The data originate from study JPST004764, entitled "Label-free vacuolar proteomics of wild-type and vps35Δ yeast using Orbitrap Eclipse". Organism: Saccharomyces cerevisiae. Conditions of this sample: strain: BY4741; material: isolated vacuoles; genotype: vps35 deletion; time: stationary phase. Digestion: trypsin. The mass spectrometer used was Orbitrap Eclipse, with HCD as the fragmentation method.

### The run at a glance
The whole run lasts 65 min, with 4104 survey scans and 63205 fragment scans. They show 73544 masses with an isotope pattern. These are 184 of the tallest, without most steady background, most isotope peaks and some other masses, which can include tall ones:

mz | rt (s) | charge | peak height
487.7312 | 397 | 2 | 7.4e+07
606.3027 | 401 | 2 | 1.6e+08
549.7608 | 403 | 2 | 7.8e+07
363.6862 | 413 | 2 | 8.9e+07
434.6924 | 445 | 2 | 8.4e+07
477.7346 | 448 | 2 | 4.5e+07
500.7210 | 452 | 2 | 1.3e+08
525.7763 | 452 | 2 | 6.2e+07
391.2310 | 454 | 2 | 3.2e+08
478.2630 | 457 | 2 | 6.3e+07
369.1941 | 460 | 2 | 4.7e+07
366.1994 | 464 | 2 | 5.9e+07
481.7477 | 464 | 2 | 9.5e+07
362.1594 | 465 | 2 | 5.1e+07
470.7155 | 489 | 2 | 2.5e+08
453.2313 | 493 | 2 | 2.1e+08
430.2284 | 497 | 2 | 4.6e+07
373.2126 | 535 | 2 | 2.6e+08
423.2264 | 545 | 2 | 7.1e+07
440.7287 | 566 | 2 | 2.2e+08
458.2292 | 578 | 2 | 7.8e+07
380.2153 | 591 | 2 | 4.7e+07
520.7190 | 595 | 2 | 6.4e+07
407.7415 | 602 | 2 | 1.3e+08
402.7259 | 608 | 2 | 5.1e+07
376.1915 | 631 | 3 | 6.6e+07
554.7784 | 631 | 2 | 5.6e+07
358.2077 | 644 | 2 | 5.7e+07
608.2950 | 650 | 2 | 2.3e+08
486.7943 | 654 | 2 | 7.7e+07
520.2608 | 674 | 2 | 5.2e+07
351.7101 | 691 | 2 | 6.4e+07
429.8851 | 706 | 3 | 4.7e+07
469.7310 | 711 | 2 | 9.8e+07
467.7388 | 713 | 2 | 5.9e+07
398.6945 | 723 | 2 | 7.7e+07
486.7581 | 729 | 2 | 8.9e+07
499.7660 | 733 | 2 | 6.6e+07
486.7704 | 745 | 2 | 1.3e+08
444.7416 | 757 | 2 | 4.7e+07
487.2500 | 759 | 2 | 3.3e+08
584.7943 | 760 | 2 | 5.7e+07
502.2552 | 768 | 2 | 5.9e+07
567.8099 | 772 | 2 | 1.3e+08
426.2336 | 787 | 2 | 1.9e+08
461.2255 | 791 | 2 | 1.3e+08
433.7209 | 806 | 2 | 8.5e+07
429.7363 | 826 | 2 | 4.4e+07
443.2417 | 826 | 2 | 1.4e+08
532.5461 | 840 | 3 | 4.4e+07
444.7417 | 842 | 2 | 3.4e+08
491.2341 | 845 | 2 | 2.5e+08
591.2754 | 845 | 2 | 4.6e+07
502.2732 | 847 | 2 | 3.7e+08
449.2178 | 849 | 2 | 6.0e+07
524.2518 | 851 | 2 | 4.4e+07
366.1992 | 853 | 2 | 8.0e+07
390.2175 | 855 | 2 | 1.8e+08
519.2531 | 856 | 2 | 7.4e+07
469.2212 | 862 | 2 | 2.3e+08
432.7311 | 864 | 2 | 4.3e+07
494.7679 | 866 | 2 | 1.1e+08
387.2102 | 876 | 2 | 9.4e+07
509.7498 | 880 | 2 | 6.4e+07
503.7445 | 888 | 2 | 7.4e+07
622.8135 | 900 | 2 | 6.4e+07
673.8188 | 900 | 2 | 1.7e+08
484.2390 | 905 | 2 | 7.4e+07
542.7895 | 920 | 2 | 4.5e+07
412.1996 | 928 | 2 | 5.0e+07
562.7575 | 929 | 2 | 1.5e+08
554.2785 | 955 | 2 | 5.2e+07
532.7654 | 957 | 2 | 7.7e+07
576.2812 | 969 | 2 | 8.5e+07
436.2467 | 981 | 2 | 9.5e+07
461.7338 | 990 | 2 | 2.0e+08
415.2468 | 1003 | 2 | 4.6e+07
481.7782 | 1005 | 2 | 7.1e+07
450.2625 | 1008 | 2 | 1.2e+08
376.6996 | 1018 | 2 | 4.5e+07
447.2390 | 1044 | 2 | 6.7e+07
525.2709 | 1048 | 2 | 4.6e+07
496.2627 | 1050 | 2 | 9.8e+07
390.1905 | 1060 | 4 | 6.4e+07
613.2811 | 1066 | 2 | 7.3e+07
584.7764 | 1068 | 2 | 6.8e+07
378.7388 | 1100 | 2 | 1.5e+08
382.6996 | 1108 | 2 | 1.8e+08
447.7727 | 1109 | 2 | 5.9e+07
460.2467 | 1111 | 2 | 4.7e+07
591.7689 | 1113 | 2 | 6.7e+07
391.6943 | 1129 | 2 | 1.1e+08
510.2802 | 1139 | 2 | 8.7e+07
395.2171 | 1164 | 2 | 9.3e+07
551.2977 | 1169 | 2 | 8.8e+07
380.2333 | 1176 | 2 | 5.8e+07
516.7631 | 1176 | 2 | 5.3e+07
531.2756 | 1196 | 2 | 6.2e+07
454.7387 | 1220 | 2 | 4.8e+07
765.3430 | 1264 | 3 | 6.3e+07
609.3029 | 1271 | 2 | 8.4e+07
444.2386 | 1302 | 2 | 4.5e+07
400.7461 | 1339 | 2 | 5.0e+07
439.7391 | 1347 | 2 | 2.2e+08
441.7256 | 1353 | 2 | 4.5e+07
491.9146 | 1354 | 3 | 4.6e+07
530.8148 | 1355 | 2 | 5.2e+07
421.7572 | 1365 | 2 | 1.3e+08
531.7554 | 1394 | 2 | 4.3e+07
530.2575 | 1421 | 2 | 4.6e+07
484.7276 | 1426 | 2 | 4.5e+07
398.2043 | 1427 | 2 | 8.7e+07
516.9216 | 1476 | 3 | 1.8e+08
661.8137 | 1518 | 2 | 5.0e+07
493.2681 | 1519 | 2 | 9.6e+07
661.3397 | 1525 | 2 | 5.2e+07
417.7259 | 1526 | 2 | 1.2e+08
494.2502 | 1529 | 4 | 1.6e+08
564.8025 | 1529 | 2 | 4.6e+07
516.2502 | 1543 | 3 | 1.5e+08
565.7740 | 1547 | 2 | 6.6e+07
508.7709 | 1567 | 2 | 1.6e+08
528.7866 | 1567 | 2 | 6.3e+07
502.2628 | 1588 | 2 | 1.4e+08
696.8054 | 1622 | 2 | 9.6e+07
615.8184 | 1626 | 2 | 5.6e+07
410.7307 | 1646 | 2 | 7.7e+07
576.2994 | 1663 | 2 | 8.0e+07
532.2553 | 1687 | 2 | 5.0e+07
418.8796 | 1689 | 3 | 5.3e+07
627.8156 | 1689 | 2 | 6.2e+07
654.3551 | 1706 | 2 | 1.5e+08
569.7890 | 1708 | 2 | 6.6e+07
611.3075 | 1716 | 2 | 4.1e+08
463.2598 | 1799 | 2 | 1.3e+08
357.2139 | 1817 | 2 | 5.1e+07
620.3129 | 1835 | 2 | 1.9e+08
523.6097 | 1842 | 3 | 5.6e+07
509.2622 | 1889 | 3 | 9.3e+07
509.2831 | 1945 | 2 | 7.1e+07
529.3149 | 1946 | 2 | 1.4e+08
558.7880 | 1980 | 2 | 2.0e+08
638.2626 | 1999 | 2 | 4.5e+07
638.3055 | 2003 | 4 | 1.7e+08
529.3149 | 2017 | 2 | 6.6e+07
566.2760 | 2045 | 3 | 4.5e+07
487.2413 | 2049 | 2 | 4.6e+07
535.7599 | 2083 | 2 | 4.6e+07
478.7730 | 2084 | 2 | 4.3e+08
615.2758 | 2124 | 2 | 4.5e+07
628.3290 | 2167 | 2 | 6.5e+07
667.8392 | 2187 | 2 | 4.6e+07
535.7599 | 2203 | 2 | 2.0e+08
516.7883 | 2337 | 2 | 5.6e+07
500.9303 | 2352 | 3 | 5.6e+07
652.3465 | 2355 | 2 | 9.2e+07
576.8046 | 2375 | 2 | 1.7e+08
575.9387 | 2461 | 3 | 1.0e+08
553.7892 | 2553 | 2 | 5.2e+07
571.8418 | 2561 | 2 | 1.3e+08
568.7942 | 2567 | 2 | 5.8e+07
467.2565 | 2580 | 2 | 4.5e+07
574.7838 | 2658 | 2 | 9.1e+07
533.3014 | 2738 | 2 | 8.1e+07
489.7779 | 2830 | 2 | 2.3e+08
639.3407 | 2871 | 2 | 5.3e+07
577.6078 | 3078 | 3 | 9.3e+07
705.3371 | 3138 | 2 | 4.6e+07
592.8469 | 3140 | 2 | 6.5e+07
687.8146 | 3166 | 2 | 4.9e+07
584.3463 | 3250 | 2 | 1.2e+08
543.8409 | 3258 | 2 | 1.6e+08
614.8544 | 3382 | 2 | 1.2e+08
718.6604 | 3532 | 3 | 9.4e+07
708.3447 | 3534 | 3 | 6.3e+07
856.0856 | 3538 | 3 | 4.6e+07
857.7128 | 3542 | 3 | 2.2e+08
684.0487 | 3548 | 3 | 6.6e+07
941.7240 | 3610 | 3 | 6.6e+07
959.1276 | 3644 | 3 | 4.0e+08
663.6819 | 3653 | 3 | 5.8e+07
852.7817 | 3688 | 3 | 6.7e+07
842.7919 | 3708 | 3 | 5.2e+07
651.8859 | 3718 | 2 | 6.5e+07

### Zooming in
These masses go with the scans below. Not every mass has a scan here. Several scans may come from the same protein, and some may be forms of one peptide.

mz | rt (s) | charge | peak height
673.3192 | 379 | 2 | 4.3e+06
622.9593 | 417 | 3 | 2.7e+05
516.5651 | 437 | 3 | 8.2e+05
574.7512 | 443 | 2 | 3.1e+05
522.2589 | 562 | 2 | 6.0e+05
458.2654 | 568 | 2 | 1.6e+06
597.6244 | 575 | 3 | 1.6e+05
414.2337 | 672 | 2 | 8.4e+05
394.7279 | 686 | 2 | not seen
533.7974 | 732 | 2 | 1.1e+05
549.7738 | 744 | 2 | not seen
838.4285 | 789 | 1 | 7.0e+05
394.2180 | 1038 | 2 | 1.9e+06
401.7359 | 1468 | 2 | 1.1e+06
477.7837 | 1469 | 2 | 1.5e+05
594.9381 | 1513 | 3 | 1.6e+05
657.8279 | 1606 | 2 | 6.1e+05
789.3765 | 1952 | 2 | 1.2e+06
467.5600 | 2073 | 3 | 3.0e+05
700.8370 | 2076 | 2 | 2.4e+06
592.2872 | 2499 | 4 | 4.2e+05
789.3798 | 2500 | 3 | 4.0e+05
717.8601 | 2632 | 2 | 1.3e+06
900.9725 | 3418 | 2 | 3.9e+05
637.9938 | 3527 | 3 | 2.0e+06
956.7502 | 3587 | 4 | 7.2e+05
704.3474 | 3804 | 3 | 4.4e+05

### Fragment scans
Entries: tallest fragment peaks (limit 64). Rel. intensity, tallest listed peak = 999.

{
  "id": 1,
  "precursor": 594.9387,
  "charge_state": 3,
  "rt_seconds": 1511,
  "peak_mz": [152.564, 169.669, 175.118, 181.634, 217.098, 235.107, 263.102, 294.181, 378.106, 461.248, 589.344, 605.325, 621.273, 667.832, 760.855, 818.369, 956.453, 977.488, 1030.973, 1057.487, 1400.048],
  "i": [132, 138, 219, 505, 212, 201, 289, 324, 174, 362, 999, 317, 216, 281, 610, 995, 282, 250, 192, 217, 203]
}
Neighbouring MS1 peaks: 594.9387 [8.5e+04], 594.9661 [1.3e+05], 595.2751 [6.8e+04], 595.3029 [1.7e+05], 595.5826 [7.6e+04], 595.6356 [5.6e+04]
Possible identities: {"FDGEEEVDKETEVTR": 0.90}
Source protein: SAGA complex subunit SGF29 (SGF29, P25554)
Fragment matches:
175.118 → y(1)
605.325 → y(5)
977.488 → y(8)
667.832 → y(11)^2
760.855 → y(13)^2
818.369 → y(14)^2
263.102 → b(2)
235.107 → a(2)

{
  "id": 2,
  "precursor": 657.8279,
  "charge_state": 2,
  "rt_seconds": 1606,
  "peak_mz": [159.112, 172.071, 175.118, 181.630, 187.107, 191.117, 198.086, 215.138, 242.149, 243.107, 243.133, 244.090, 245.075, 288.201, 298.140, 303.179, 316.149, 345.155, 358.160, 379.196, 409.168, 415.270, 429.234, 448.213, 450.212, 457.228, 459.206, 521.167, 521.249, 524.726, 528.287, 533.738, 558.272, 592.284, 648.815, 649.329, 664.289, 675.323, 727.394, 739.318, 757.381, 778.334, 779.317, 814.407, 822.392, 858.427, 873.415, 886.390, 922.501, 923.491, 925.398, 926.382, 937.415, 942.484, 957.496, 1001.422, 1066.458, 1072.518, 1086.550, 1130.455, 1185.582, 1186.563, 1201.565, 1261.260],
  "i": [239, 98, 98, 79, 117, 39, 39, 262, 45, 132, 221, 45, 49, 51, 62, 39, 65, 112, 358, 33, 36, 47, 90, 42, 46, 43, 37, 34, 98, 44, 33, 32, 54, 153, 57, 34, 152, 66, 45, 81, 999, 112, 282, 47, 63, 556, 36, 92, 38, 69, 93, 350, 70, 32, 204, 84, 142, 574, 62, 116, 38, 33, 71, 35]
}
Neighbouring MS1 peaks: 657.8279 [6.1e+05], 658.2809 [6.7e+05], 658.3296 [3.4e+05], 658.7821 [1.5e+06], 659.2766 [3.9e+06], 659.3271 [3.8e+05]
Possible identities: {"LEDVTPNEELR": 0.99}
Source protein: E4 ubiquitin-protein ligase UFD2 (UFD2, P54860)
Fragment matches:
175.118 → y(1)
288.201 → y(2)
757.381 → y(6)
379.196 → y(6)^2
858.427 → y(7)
957.496 → y(8)
1072.518 → y(9)
1201.565 → y(10)
243.133 → b(2)
358.160 → b(3)
457.228 → b(4)
558.272 → b(5)
592.284 → y(10)-18^2
215.138 → a(2)
429.234 → a(4)
244.090 → internal NE
245.075 → internal ED
298.140 → internal DVT-18
316.149 → internal DVT

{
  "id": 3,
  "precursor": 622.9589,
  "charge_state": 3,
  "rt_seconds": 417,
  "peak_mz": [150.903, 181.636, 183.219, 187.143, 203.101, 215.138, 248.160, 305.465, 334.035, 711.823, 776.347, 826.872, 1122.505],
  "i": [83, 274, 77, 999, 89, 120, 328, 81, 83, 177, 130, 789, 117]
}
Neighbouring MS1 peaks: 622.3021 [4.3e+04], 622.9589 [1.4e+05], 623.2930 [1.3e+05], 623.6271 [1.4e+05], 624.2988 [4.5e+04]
Possible identities: {"TLTENDNSK[Carbamidomethyl]QTSQDTK": 0.35, "something unlisted": 0.65}
Source protein: Ras-like protein 2 (RAS2, P01120), if the peptide is right
Fragment matches:
248.160 → y(2)
711.823 → y(12)^2
776.347 → y(13)^2
826.872 → y(14)^2
215.138 → b(2)
187.143 → a(2)

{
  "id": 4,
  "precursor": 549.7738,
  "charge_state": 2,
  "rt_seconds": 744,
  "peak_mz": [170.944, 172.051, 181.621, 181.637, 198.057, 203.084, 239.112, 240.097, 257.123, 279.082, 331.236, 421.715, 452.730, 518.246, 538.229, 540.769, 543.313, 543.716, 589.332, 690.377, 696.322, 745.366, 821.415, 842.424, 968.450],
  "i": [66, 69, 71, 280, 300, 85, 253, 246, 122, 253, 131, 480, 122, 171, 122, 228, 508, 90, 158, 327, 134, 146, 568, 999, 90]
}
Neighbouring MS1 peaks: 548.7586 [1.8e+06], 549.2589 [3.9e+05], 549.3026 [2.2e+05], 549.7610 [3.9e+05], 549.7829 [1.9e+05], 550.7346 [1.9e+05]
Possible identities: {"QQPSDPDALK": 0.90}
Source protein: Deadenylation-dependent mRNA-decapping factor PAT1 (PAT1, P25644)
Fragment matches:
331.236 → y(3)
543.313 → y(5)
745.366 → y(7)
842.424 → y(8)
421.715 → y(8)^2
257.123 → b(2)
239.112 → b(2)-18
240.097 → b(2)-17
538.229 → b(5)-18
540.769 → precursor-18^2
Likely also present: MM[Oxidation]MTSGQAVK (2+, m/z 550.25): b(2) 279.082, y(6) 589.332, y(7) 690.377, y(8) 821.415, y(9) 968.450

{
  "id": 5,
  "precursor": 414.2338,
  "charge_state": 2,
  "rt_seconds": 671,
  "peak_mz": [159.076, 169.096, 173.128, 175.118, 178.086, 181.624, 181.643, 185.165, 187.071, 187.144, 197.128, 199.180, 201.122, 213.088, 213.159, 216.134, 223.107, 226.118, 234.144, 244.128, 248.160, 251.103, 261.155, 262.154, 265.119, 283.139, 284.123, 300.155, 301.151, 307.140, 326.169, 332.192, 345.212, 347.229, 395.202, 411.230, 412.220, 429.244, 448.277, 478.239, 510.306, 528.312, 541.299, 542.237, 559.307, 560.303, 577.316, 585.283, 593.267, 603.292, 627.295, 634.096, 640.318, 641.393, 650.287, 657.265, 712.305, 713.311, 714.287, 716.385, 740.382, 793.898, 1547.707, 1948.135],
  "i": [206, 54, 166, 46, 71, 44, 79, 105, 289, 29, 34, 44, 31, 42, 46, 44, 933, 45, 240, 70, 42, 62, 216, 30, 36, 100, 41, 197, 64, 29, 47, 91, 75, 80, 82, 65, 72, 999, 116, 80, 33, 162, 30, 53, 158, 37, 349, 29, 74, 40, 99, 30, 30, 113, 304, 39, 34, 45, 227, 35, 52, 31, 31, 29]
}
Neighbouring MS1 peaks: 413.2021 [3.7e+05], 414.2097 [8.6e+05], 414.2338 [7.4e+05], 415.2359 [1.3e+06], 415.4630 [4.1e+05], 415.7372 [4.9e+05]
Possible identities: {"GELVPANK": 0.99}
Source protein: Pescadillo homolog (NOP7, P53261)
Fragment matches:
261.155 → y(2)
332.192 → y(3)
429.244 → y(4)
528.312 → y(5)
641.393 → y(6)
187.071 → b(2)
300.155 → b(3)
244.128 → y(2)-17
412.220 → y(4)-17
159.076 → a(2)
283.139 → internal PAN
Likely also present: SYETLSK (2+, m/z 414.21): y(2) 234.144, b(2) 251.103, y(3) 347.229, y(4) 448.277, y(5) 577.316, y(6) 740.382

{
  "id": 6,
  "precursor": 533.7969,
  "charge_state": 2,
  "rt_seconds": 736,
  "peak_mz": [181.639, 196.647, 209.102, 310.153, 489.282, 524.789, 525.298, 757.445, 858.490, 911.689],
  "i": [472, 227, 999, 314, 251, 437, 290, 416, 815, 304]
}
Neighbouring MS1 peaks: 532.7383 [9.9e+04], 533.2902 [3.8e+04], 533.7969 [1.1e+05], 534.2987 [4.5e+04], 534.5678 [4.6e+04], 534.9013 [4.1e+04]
Possible identities: {"AHTGPITEIK": 0.60, "something unlisted": 0.40}
Source protein: Protein TEX1 (TEX1, P53851), if the peptide is right
Fragment matches:
757.445 → y(7)
858.490 → y(8)
209.102 → b(2)
310.153 → b(3)
489.282 → y(9)-18^2
524.789 → precursor-18^2

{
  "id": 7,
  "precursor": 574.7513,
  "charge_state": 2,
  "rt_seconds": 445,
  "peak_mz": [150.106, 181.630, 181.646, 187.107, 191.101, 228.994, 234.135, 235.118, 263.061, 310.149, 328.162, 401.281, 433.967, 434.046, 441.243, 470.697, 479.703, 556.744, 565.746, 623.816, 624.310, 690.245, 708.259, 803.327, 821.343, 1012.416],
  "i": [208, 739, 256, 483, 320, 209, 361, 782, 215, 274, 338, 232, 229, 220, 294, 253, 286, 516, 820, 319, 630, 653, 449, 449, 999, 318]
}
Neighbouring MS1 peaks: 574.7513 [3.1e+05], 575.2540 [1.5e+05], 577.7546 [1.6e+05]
Possible identities: {"HPNDEDIHTA": 0.80, "something unlisted": 0.20}
Source protein: Argininosuccinate lyase (ARG4, P04076), if the peptide is right
Fragment matches:
191.101 → y(2)
328.162 → y(3)
441.243 → y(4)
235.118 → b(2)
708.259 → b(6)
821.343 → b(7)
479.703 → b(8)^2
310.149 → y(3)-18
690.245 → b(6)-18
803.327 → b(7)-18
470.697 → b(8)-18^2
565.746 → precursor-18^2

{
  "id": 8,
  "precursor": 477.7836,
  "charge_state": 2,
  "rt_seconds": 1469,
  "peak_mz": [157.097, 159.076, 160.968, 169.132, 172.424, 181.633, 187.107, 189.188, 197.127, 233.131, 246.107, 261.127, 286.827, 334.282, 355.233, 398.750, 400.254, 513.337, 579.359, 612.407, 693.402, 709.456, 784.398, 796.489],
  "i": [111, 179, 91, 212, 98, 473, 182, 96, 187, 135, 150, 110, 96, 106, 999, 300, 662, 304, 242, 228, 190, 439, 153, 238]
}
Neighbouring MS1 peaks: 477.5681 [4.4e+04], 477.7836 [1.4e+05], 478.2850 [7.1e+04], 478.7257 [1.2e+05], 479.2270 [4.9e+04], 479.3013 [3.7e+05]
Possible identities: {"SASPVLPGVK": 0.99}
Source protein: SWI5-dependent HO expression protein 3 (SHE3, P38272)
Fragment matches:
400.254 → y(4)
513.337 → y(5)
612.407 → y(6)
709.456 → y(7)
355.233 → y(7)^2
796.489 → y(8)
398.750 → y(8)^2
159.076 → b(2)
246.107 → b(3)
157.097 → internal GV
169.132 → internal PV-28
197.127 → internal PV

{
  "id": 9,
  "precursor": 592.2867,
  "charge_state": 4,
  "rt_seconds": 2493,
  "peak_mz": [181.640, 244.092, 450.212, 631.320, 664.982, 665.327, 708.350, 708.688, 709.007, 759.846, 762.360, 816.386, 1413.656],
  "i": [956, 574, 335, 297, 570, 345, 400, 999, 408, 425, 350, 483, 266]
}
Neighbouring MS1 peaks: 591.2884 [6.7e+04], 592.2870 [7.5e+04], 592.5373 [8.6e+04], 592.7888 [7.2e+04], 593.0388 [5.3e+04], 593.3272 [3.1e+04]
Possible identities: {"DQLQLHLNTFQEHMENVNR": 0.90}
Source protein: SAGA complex subunit SGF29 (SGF29, P25554)
Fragment matches:
631.320 → y(5)
762.360 → y(6)
450.212 → y(7)^2
759.846 → y(12)^2
816.386 → y(13)^2
708.350 → y(17)^3
244.092 → b(2)
708.688 → y(17)^3+i

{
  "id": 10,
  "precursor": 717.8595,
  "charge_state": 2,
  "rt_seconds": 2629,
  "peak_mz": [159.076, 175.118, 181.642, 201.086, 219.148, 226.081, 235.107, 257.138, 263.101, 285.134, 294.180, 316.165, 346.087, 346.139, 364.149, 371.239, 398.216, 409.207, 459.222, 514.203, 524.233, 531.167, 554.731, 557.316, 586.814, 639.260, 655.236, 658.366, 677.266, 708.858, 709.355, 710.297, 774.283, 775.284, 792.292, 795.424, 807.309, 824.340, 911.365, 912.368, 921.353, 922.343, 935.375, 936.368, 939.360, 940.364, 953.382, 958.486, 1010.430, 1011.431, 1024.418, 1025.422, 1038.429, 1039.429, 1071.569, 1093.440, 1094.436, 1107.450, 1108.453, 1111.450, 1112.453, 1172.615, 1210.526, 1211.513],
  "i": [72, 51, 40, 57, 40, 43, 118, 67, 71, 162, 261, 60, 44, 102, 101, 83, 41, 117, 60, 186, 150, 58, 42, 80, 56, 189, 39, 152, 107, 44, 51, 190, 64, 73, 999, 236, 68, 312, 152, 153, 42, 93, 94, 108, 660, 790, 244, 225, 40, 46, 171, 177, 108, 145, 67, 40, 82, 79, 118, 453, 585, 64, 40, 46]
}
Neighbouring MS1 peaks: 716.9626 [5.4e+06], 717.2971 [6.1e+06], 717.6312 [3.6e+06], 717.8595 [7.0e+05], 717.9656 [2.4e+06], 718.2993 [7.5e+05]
Possible identities: no peptide assigned

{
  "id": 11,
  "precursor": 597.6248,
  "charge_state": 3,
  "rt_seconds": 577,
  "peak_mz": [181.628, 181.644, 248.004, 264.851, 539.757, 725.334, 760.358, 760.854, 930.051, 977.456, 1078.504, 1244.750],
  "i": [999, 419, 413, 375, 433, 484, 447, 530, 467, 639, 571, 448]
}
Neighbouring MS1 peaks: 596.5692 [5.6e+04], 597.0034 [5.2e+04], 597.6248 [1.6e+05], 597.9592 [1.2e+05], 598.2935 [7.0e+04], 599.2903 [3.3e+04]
Possible identities: {"TGLAGNQATNGK[Carboxymethyl]TQTDR": 0.35, "something unlisted": 0.65}
Source protein: Ras-like protein 2 (RAS2, P01120), if the peptide is right
Fragment matches:
977.456 → y(8)
1078.504 → y(9)
539.757 → y(9)^2
760.358 → y(14)^2
760.854 → y(14)^2+i

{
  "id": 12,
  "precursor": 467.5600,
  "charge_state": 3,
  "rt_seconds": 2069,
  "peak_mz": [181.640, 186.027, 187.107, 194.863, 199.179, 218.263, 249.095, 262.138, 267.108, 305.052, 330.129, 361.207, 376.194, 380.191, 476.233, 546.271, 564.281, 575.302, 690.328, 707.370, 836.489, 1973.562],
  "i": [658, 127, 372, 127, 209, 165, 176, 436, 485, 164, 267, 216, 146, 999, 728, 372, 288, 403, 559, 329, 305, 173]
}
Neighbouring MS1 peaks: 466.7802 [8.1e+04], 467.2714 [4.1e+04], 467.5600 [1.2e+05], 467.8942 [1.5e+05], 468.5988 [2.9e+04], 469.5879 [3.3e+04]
Possible identities: {"EHLPSFDVDVDK": 0.99}
Source protein: Probable ferric reductase transmembrane component 8 (FRE8, Q12209)
Fragment matches:
262.138 → y(2)
361.207 → y(3)
476.233 → y(4)
575.302 → y(5)
690.328 → y(6)
267.108 → b(2)
380.191 → b(3)
564.281 → b(5)
249.095 → b(2)-18
330.129 → internal DVD

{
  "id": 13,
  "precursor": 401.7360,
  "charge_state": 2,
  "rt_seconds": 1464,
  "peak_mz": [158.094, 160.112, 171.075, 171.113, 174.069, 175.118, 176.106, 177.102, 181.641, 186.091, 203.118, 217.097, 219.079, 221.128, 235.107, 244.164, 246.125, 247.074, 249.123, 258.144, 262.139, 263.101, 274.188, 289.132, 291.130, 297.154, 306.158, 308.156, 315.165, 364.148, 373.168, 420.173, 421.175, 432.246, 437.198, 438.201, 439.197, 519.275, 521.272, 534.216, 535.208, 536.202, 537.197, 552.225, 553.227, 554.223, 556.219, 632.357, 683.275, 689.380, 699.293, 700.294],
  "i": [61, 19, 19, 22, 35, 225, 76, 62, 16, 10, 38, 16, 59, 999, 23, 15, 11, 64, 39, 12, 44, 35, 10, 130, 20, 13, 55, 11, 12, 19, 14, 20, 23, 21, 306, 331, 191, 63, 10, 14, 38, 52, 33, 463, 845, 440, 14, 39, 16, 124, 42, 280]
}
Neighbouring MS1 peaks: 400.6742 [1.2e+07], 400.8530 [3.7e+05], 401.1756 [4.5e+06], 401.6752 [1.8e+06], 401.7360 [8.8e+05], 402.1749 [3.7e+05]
Possible identities: {"LGLSGIDK": 0.90}
Source protein: Argininosuccinate lyase (ARG4, P04076)
Fragment matches:
262.139 → y(2)
432.246 → y(4)
519.275 → y(5)
632.357 → y(6)
689.380 → y(7)
171.113 → b(2)

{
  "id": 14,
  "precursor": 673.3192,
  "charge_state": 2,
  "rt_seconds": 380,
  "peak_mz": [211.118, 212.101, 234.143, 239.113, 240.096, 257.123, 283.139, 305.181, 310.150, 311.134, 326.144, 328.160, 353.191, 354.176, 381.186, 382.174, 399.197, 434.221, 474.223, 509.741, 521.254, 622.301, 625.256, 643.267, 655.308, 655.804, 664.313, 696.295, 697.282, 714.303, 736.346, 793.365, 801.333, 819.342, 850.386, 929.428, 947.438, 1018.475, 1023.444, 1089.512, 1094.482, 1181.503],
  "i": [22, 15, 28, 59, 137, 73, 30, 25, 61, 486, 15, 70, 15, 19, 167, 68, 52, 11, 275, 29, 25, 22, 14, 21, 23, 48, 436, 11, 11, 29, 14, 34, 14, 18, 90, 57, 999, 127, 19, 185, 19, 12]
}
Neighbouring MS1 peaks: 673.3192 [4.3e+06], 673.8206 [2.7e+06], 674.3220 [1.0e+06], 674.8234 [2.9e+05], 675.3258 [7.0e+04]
Possible identities: {"QQAAPGGNTSEASK": 0.99}
Source protein: Ras-like protein 2 (RAS2, P01120)
Fragment matches:
234.143 → y(2)
305.181 → y(3)
434.221 → y(4)
521.254 → y(5)
622.301 → y(6)
736.346 → y(7)
793.365 → y(8)
850.386 → y(9)
947.438 → y(10)
474.223 → y(10)^2
1018.475 → y(11)
509.741 → y(11)^2
1089.512 → y(12)
257.123 → b(2)
328.160 → b(3)
399.197 → b(4)
929.428 → y(10)-18
239.113 → b(2)-18
240.096 → b(2)-17
310.150 → b(3)-18
311.134 → b(3)-17
381.186 → b(4)-18
382.174 → b(4)-17
1023.444 → b(11)-18
1094.482 → b(12)-18
1181.503 → b(13)-18
664.313 → precursor-18^2
212.101 → internal PGG
283.139 → internal APGG
326.144 → internal PGGN

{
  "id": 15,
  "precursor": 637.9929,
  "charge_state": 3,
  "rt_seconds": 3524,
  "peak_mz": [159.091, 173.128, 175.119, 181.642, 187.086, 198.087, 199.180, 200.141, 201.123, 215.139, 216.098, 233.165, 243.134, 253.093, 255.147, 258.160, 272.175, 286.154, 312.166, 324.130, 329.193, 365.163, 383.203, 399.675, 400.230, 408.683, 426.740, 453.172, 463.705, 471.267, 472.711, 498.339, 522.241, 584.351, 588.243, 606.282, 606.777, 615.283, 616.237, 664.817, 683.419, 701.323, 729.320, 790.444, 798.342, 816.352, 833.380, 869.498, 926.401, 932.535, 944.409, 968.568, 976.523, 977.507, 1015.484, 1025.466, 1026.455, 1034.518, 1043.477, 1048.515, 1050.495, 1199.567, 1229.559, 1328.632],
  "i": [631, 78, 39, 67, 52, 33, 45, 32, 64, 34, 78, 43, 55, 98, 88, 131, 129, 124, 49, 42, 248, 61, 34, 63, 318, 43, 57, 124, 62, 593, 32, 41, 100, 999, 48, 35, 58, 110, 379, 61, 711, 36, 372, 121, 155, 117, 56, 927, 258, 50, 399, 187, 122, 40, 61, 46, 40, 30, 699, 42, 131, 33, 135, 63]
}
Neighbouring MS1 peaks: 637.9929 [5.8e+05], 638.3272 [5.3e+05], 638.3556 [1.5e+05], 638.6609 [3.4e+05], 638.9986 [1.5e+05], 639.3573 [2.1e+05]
Possible identities: {"DHAEYLSQVWVLAAGPR": 0.99}
Source protein: Probable ferric reductase transmembrane component 8 (FRE8, Q12209)
Fragment matches:
175.119 → y(1)
272.175 → y(2)
329.193 → y(3)
400.230 → y(4)
471.267 → y(5)
584.351 → y(6)
683.419 → y(7)
869.498 → y(8)
968.568 → y(9)
253.093 → b(2)
324.130 → b(3)
453.172 → b(4)
616.237 → b(5)
729.320 → b(6)
365.163 → b(6)^2
816.352 → b(7)
408.683 → b(7)^2
944.409 → b(8)
472.711 → b(8)^2
1043.477 → b(9)
522.241 → b(9)^2
1229.559 → b(10)
615.283 → b(10)^2
1328.632 → b(11)
664.817 → b(11)^2
255.147 → y(2)-17
312.166 → y(3)-17
383.203 → y(4)-17
426.740 → y(8)-17^2
798.342 → b(7)-18
399.675 → b(7)-18^2
926.401 → b(8)-18
463.705 → b(8)-18^2
1025.466 → b(9)-18
1026.455 → b(9)-17
606.282 → b(10)-18^2
588.243 → a(5)
701.323 → a(6)
1015.484 → a(9)
173.128 → internal LS-28
198.087 → internal SQ-18
201.123 → internal LS
216.098 → internal SQ
258.160 → internal VW-28
286.154 → internal VW
159.091 → W immonium

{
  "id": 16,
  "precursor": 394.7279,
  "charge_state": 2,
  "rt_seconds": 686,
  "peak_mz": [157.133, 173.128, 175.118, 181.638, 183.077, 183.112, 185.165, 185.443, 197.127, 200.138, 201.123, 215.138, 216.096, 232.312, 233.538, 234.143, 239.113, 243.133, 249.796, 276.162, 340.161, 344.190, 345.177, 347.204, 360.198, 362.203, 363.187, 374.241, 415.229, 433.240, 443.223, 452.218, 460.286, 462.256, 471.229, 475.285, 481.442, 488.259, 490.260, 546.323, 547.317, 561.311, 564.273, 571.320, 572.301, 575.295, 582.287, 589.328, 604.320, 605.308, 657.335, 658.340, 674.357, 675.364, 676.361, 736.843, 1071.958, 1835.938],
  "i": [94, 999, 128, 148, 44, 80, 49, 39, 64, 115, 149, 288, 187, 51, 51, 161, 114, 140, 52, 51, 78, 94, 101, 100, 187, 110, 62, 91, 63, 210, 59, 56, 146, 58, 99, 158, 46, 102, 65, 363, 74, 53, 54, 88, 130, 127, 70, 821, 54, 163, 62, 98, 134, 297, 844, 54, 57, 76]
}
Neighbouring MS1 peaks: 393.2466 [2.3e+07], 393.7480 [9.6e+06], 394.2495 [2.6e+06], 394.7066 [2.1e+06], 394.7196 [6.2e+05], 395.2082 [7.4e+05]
Possible identities: {"LELAQSK": 0.99}
Source protein: SWI5-dependent HO expression protein 3 (SHE3, P38272)
Fragment matches:
234.143 → y(2)
362.203 → y(3)
433.240 → y(4)
546.323 → y(5)
675.364 → y(6)
243.133 → b(2)
344.190 → y(3)-18
345.177 → y(3)-17
415.229 → y(4)-18
658.340 → y(6)-17
215.138 → a(2)

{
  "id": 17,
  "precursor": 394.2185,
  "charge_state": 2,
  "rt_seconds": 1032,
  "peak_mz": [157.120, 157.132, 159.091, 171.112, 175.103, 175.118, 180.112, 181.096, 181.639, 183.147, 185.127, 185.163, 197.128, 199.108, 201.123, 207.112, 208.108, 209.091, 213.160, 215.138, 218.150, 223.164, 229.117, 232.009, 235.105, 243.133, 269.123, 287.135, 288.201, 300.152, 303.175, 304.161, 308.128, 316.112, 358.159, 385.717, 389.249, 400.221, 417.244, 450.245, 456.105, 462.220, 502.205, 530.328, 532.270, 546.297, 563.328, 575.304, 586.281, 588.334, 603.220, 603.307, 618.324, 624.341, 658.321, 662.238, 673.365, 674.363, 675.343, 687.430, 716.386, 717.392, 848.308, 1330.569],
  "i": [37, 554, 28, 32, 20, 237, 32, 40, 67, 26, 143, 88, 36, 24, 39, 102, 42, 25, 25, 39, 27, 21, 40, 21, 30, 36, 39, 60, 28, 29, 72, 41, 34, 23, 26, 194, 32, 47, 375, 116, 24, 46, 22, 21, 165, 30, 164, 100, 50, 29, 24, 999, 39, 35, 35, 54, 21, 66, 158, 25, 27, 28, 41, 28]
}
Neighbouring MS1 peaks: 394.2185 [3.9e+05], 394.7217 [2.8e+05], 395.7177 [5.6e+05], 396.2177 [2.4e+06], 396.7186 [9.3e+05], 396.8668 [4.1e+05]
Possible identities: {"AIADLER": 0.99}
Source protein: DNA-directed RNA polymerase I subunit RPA49 (RPA49, Q01080)
Fragment matches:
175.118 → y(1)
304.161 → y(2)
417.244 → y(3)
532.270 → y(4)
603.307 → y(5)
716.386 → y(6)
185.127 → b(2)
287.135 → y(2)-17
400.221 → y(3)-17
586.281 → y(5)-17
157.132 → a(2)
201.123 → internal DL-28
215.138 → internal LE-28
229.117 → internal DL
243.133 → internal LE
300.152 → internal IAD
358.159 → internal DLE

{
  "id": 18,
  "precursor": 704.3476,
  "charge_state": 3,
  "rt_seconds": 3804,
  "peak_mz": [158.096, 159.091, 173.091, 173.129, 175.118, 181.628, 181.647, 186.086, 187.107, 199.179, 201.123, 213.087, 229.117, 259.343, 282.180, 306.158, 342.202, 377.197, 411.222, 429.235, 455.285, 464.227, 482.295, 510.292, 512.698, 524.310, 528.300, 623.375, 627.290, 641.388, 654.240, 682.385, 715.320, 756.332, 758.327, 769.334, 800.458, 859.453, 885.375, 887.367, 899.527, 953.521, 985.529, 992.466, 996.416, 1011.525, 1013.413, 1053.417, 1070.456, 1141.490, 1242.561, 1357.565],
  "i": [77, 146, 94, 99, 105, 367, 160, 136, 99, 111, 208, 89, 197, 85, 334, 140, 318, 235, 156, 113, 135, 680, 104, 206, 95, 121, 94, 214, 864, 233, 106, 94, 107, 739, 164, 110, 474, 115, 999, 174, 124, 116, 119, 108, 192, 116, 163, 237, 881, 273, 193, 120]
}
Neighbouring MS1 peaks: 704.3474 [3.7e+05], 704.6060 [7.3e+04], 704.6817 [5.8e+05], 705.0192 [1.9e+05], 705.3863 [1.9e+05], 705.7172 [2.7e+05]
Possible identities: {"VSILDILDTAGQEEYSAMR": 0.99}
Source protein: Ras-like protein 2 (RAS2, P01120) (or a close relative)
Fragment matches:
175.118 → y(1)
306.158 → y(2)
377.197 → y(3)
464.227 → y(4)
627.290 → y(5)
756.332 → y(6)
885.375 → y(7)
1070.456 → y(9)
1141.490 → y(10)
1357.565 → y(12)
187.107 → b(2)
528.300 → b(5)
641.388 → b(6)
996.416 → y(8)-17
1053.417 → y(9)-17
282.180 → b(3)-18
510.292 → b(5)-18
623.375 → b(6)-18
173.091 → internal TA
173.129 → internal SI-28
186.086 → internal GQ
201.123 → internal SI
229.117 → internal LD
342.202 → internal ILD
429.235 → internal SILD
455.285 → internal ILDI

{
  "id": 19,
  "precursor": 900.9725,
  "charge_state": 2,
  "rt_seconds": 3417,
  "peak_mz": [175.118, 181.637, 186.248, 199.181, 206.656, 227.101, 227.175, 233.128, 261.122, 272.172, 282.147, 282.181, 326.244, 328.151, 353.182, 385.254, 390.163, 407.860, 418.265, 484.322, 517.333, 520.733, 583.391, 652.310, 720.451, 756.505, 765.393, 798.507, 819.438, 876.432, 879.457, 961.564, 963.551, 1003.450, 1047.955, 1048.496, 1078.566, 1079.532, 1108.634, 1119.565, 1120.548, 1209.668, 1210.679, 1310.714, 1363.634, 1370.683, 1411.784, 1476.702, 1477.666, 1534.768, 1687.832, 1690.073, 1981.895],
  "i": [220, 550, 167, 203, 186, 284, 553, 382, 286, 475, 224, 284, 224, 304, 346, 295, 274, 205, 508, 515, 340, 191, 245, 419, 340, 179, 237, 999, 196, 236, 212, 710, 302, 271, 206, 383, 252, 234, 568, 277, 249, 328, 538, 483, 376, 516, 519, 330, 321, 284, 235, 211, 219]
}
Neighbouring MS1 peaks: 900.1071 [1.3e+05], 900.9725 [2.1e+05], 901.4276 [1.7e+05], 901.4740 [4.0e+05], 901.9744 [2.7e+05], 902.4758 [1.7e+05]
Possible identities: {"YPETTTFYPAIVIGTK": 0.99}
Source protein: SAGA complex subunit SGF29 (SGF29, P25554)
Fragment matches:
418.265 → y(4)
517.333 → y(5)
798.507 → y(8)
961.564 → y(9)
1108.634 → y(10)
1209.668 → y(11)
1310.714 → y(12)
1411.784 → y(13)
819.438 → y(15)^2
261.122 → b(2)
390.163 → b(3)
1003.450 → b(8)
233.128 → a(2)
282.181 → internal PAI
326.244 → internal IVI
328.151 → internal PET

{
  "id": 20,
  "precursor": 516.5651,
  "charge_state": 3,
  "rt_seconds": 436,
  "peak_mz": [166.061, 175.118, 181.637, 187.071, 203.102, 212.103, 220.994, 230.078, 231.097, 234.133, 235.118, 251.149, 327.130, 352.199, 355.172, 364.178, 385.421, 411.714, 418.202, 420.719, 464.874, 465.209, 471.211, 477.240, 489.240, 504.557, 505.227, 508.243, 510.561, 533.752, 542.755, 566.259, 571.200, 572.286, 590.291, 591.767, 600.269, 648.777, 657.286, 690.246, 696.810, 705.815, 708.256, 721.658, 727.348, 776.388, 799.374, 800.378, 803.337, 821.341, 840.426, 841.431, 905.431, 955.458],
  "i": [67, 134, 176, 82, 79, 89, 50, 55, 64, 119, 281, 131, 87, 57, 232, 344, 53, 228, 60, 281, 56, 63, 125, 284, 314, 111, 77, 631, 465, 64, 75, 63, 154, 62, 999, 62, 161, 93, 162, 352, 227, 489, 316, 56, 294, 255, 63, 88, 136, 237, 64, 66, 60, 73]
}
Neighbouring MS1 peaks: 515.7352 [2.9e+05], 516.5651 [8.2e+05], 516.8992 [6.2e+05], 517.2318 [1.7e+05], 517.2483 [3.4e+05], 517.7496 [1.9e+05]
Possible identities: {"HPNDEDIHTANER": 0.99}
Source protein: Argininosuccinate lyase (ARG4, P04076)
Fragment matches:
175.118 → y(1)
418.202 → y(3)
489.240 → y(4)
590.291 → y(5)
727.348 → y(6)
364.178 → y(6)^2
840.426 → y(7)
420.719 → y(7)^2
955.458 → y(8)
542.755 → y(9)^2
600.269 → y(10)^2
657.286 → y(11)^2
705.815 → y(12)^2
235.118 → b(2)
708.256 → b(6)
821.341 → b(7)
355.172 → y(6)-18^2
411.714 → y(7)-18^2
533.752 → y(9)-18^2
648.777 → y(11)-17^2
696.810 → y(12)-18^2
690.246 → b(6)-18
803.337 → b(7)-18
510.561 → precursor-18^3
212.103 → internal PN
230.078 → internal ND
251.149 → internal IH
327.130 → internal PND
352.199 → internal IHT
571.200 → internal PNDED
841.431 → y(7)+i

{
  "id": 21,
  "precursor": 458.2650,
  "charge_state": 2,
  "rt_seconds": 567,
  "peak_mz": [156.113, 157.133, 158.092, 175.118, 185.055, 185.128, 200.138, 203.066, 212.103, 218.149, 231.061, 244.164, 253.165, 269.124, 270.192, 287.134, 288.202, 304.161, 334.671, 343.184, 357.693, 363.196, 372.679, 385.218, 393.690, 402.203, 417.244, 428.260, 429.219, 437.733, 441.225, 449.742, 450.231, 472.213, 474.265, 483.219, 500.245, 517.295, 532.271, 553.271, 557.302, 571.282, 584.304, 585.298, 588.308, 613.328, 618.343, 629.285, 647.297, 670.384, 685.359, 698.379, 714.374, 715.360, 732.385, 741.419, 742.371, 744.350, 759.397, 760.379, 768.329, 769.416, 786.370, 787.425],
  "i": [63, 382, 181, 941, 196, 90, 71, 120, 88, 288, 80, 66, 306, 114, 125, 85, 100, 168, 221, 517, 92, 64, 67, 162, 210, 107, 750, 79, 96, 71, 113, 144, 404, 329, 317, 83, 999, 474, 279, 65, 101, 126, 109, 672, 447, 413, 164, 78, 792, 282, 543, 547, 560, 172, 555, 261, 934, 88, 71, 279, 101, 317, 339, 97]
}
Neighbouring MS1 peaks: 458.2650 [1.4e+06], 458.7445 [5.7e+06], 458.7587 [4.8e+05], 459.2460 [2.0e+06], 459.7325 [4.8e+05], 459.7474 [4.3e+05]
Compared with scan 17, this peptide measures about 128.09 Da heavier. Recurring here: scan 17's y(1), y(2), y(3) and y(4).
Possible identities: {"KAIADLER": 0.85, "something unlisted": 0.15}
Source protein: DNA-directed RNA polymerase I subunit RPA49 (RPA49, Q01080)
Fragment matches:
175.118 → y(1)
304.161 → y(2)
417.244 → y(3)
532.271 → y(4)
787.425 → y(7)
200.138 → b(2)
741.419 → b(7)
158.092 → y(1)-17
287.134 → y(2)-17
585.298 → y(5)-18
698.379 → y(6)-18
769.416 → y(7)-18

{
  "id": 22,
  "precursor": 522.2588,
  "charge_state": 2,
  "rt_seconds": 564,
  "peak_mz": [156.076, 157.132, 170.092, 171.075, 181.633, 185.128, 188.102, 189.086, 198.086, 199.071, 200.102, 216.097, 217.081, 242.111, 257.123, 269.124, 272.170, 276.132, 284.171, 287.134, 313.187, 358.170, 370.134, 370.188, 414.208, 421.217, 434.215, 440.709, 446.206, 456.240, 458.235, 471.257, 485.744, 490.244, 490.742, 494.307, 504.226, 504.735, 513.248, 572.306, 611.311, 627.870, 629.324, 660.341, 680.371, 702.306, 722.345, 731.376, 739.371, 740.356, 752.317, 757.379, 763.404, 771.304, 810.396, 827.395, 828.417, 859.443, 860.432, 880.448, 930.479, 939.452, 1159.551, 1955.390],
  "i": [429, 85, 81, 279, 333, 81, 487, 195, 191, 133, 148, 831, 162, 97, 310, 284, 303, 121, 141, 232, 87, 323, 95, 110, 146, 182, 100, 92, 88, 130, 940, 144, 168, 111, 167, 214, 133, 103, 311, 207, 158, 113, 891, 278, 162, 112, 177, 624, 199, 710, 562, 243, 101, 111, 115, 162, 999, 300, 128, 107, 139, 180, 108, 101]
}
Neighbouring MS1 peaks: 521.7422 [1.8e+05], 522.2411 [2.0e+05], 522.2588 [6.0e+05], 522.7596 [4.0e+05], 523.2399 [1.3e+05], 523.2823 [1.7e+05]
Possible identities: {"NTAQGTLTTH": 0.99}
Source protein: Probable ferric reductase transmembrane component 8 (FRE8, Q12209)
Fragment matches:
156.076 → y(1)
257.123 → y(2)
358.170 → y(3)
471.257 → y(4)
572.306 → y(5)
629.324 → y(6)
757.379 → y(7)
828.417 → y(8)
216.097 → b(2)
287.134 → b(3)
611.311 → y(6)-18
739.371 → y(7)-18
740.356 → y(7)-17
370.188 → y(7)-18^2
198.086 → b(2)-18
199.071 → b(2)-17
269.124 → b(3)-18
188.102 → a(2)
513.248 → precursor-18^2
200.102 → internal AQ

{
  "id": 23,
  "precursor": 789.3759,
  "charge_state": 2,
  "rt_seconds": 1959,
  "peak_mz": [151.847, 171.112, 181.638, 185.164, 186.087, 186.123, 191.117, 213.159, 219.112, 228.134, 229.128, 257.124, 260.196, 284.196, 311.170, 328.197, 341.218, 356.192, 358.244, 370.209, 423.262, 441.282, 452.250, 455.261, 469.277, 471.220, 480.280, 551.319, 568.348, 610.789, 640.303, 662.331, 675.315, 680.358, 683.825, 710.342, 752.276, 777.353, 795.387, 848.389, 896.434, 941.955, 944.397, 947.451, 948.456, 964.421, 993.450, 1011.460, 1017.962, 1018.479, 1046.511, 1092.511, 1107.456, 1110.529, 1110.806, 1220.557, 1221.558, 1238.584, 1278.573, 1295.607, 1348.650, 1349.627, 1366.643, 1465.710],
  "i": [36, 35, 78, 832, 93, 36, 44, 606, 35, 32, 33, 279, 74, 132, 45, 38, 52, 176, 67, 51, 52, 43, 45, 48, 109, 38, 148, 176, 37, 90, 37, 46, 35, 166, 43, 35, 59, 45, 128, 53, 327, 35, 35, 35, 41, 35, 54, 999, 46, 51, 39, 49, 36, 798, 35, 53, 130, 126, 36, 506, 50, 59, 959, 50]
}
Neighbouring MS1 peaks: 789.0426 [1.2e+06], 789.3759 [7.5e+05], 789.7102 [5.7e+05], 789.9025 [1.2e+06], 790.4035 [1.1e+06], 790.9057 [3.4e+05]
Possible identities: no peptide assigned

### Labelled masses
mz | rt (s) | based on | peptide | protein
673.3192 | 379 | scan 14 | QQAAPGGNTSEASK | RAS2
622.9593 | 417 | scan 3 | TLTENDNSK[Carbamidomethyl]QTSQDTK (only a guess) | RAS2, if the peptide is right
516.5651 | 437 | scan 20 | HPNDEDIHTANER | ARG4
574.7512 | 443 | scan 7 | HPNDEDIHTA (uncertain) | ARG4, if the peptide is right
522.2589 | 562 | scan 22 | NTAQGTLTTH | FRE8
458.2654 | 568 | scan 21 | KAIADLER | RPA49
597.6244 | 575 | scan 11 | TGLAGNQATNGK[Carboxymethyl]TQTDR (only a guess) | RAS2, if the peptide is right
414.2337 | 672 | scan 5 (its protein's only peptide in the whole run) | GELVPANK | NOP7 (rests on one peptide)
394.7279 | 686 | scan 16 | LELAQSK | SHE3
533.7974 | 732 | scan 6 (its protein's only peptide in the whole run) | AHTGPITEIK (uncertain) | TEX1, if the peptide is right (rests on one peptide)
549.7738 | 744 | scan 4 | QQPSDPDALK | PAT1
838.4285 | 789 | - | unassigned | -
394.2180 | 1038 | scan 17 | AIADLER | RPA49
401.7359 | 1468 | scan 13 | LGLSGIDK | ARG4
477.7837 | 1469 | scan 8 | SASPVLPGVK | SHE3
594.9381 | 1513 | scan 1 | FDGEEEVDKETEVTR | SGF29
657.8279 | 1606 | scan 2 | LEDVTPNEELR | UFD2
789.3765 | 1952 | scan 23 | unassigned | -
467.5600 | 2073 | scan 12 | EHLPSFDVDVDK | FRE8
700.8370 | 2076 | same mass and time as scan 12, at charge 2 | EHLPSFDVDVDK | FRE8
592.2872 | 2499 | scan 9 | DQLQLHLNTFQEHMENVNR | SGF29
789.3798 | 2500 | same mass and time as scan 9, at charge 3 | DQLQLHLNTFQEHMENVNR | SGF29
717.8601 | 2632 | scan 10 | unassigned | -
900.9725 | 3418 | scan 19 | YPETTTFYPAIVIGTK | SGF29
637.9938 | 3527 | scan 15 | DHAEYLSQVWVLAAGPR | FRE8
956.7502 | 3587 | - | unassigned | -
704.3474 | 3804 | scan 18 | VSILDILDTAGQEEYSAMR | RAS2 (or a close relative)

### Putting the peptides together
- Scans 1, 9 and 19: 3 peptides of SAGA complex subunit SGF29 (SGF29, P25554). These scans cover residues 41-59, 205-220 and 229-243 of its 259 residues.
- Scans 8 and 16: 2 peptides of SWI5-dependent HO expression protein 3 (SHE3, P38272). These scans cover residues 74-80 and 359-368 of its 425 residues.
- Scans 12, 15 and 22: 3 peptides of Probable ferric reductase transmembrane component 8 (FRE8, Q12209). These scans cover residues 12-23, 560-569 and 646-662 of its 686 residues.
- Scans 13 and 20: 2 peptides of Argininosuccinate lyase (ARG4, P04076). These scans cover residues 82-94 and 403-410 of its 463 residues. Scan 7 may belong here too.
- Scans 14 and 18: 2 peptides of Ras-like protein 2 (RAS2, P01120). These scans cover residues 57-75 and 299-312 of its 322 residues. 1 of the peptides could also come from a close relative. Scans 3 and 11 may belong here too.
- Scans 17 and 21: 2 peptides of DNA-directed RNA polymerase I subunit RPA49 (RPA49, Q01080). These scans cover residues 139-146 of its 415 residues.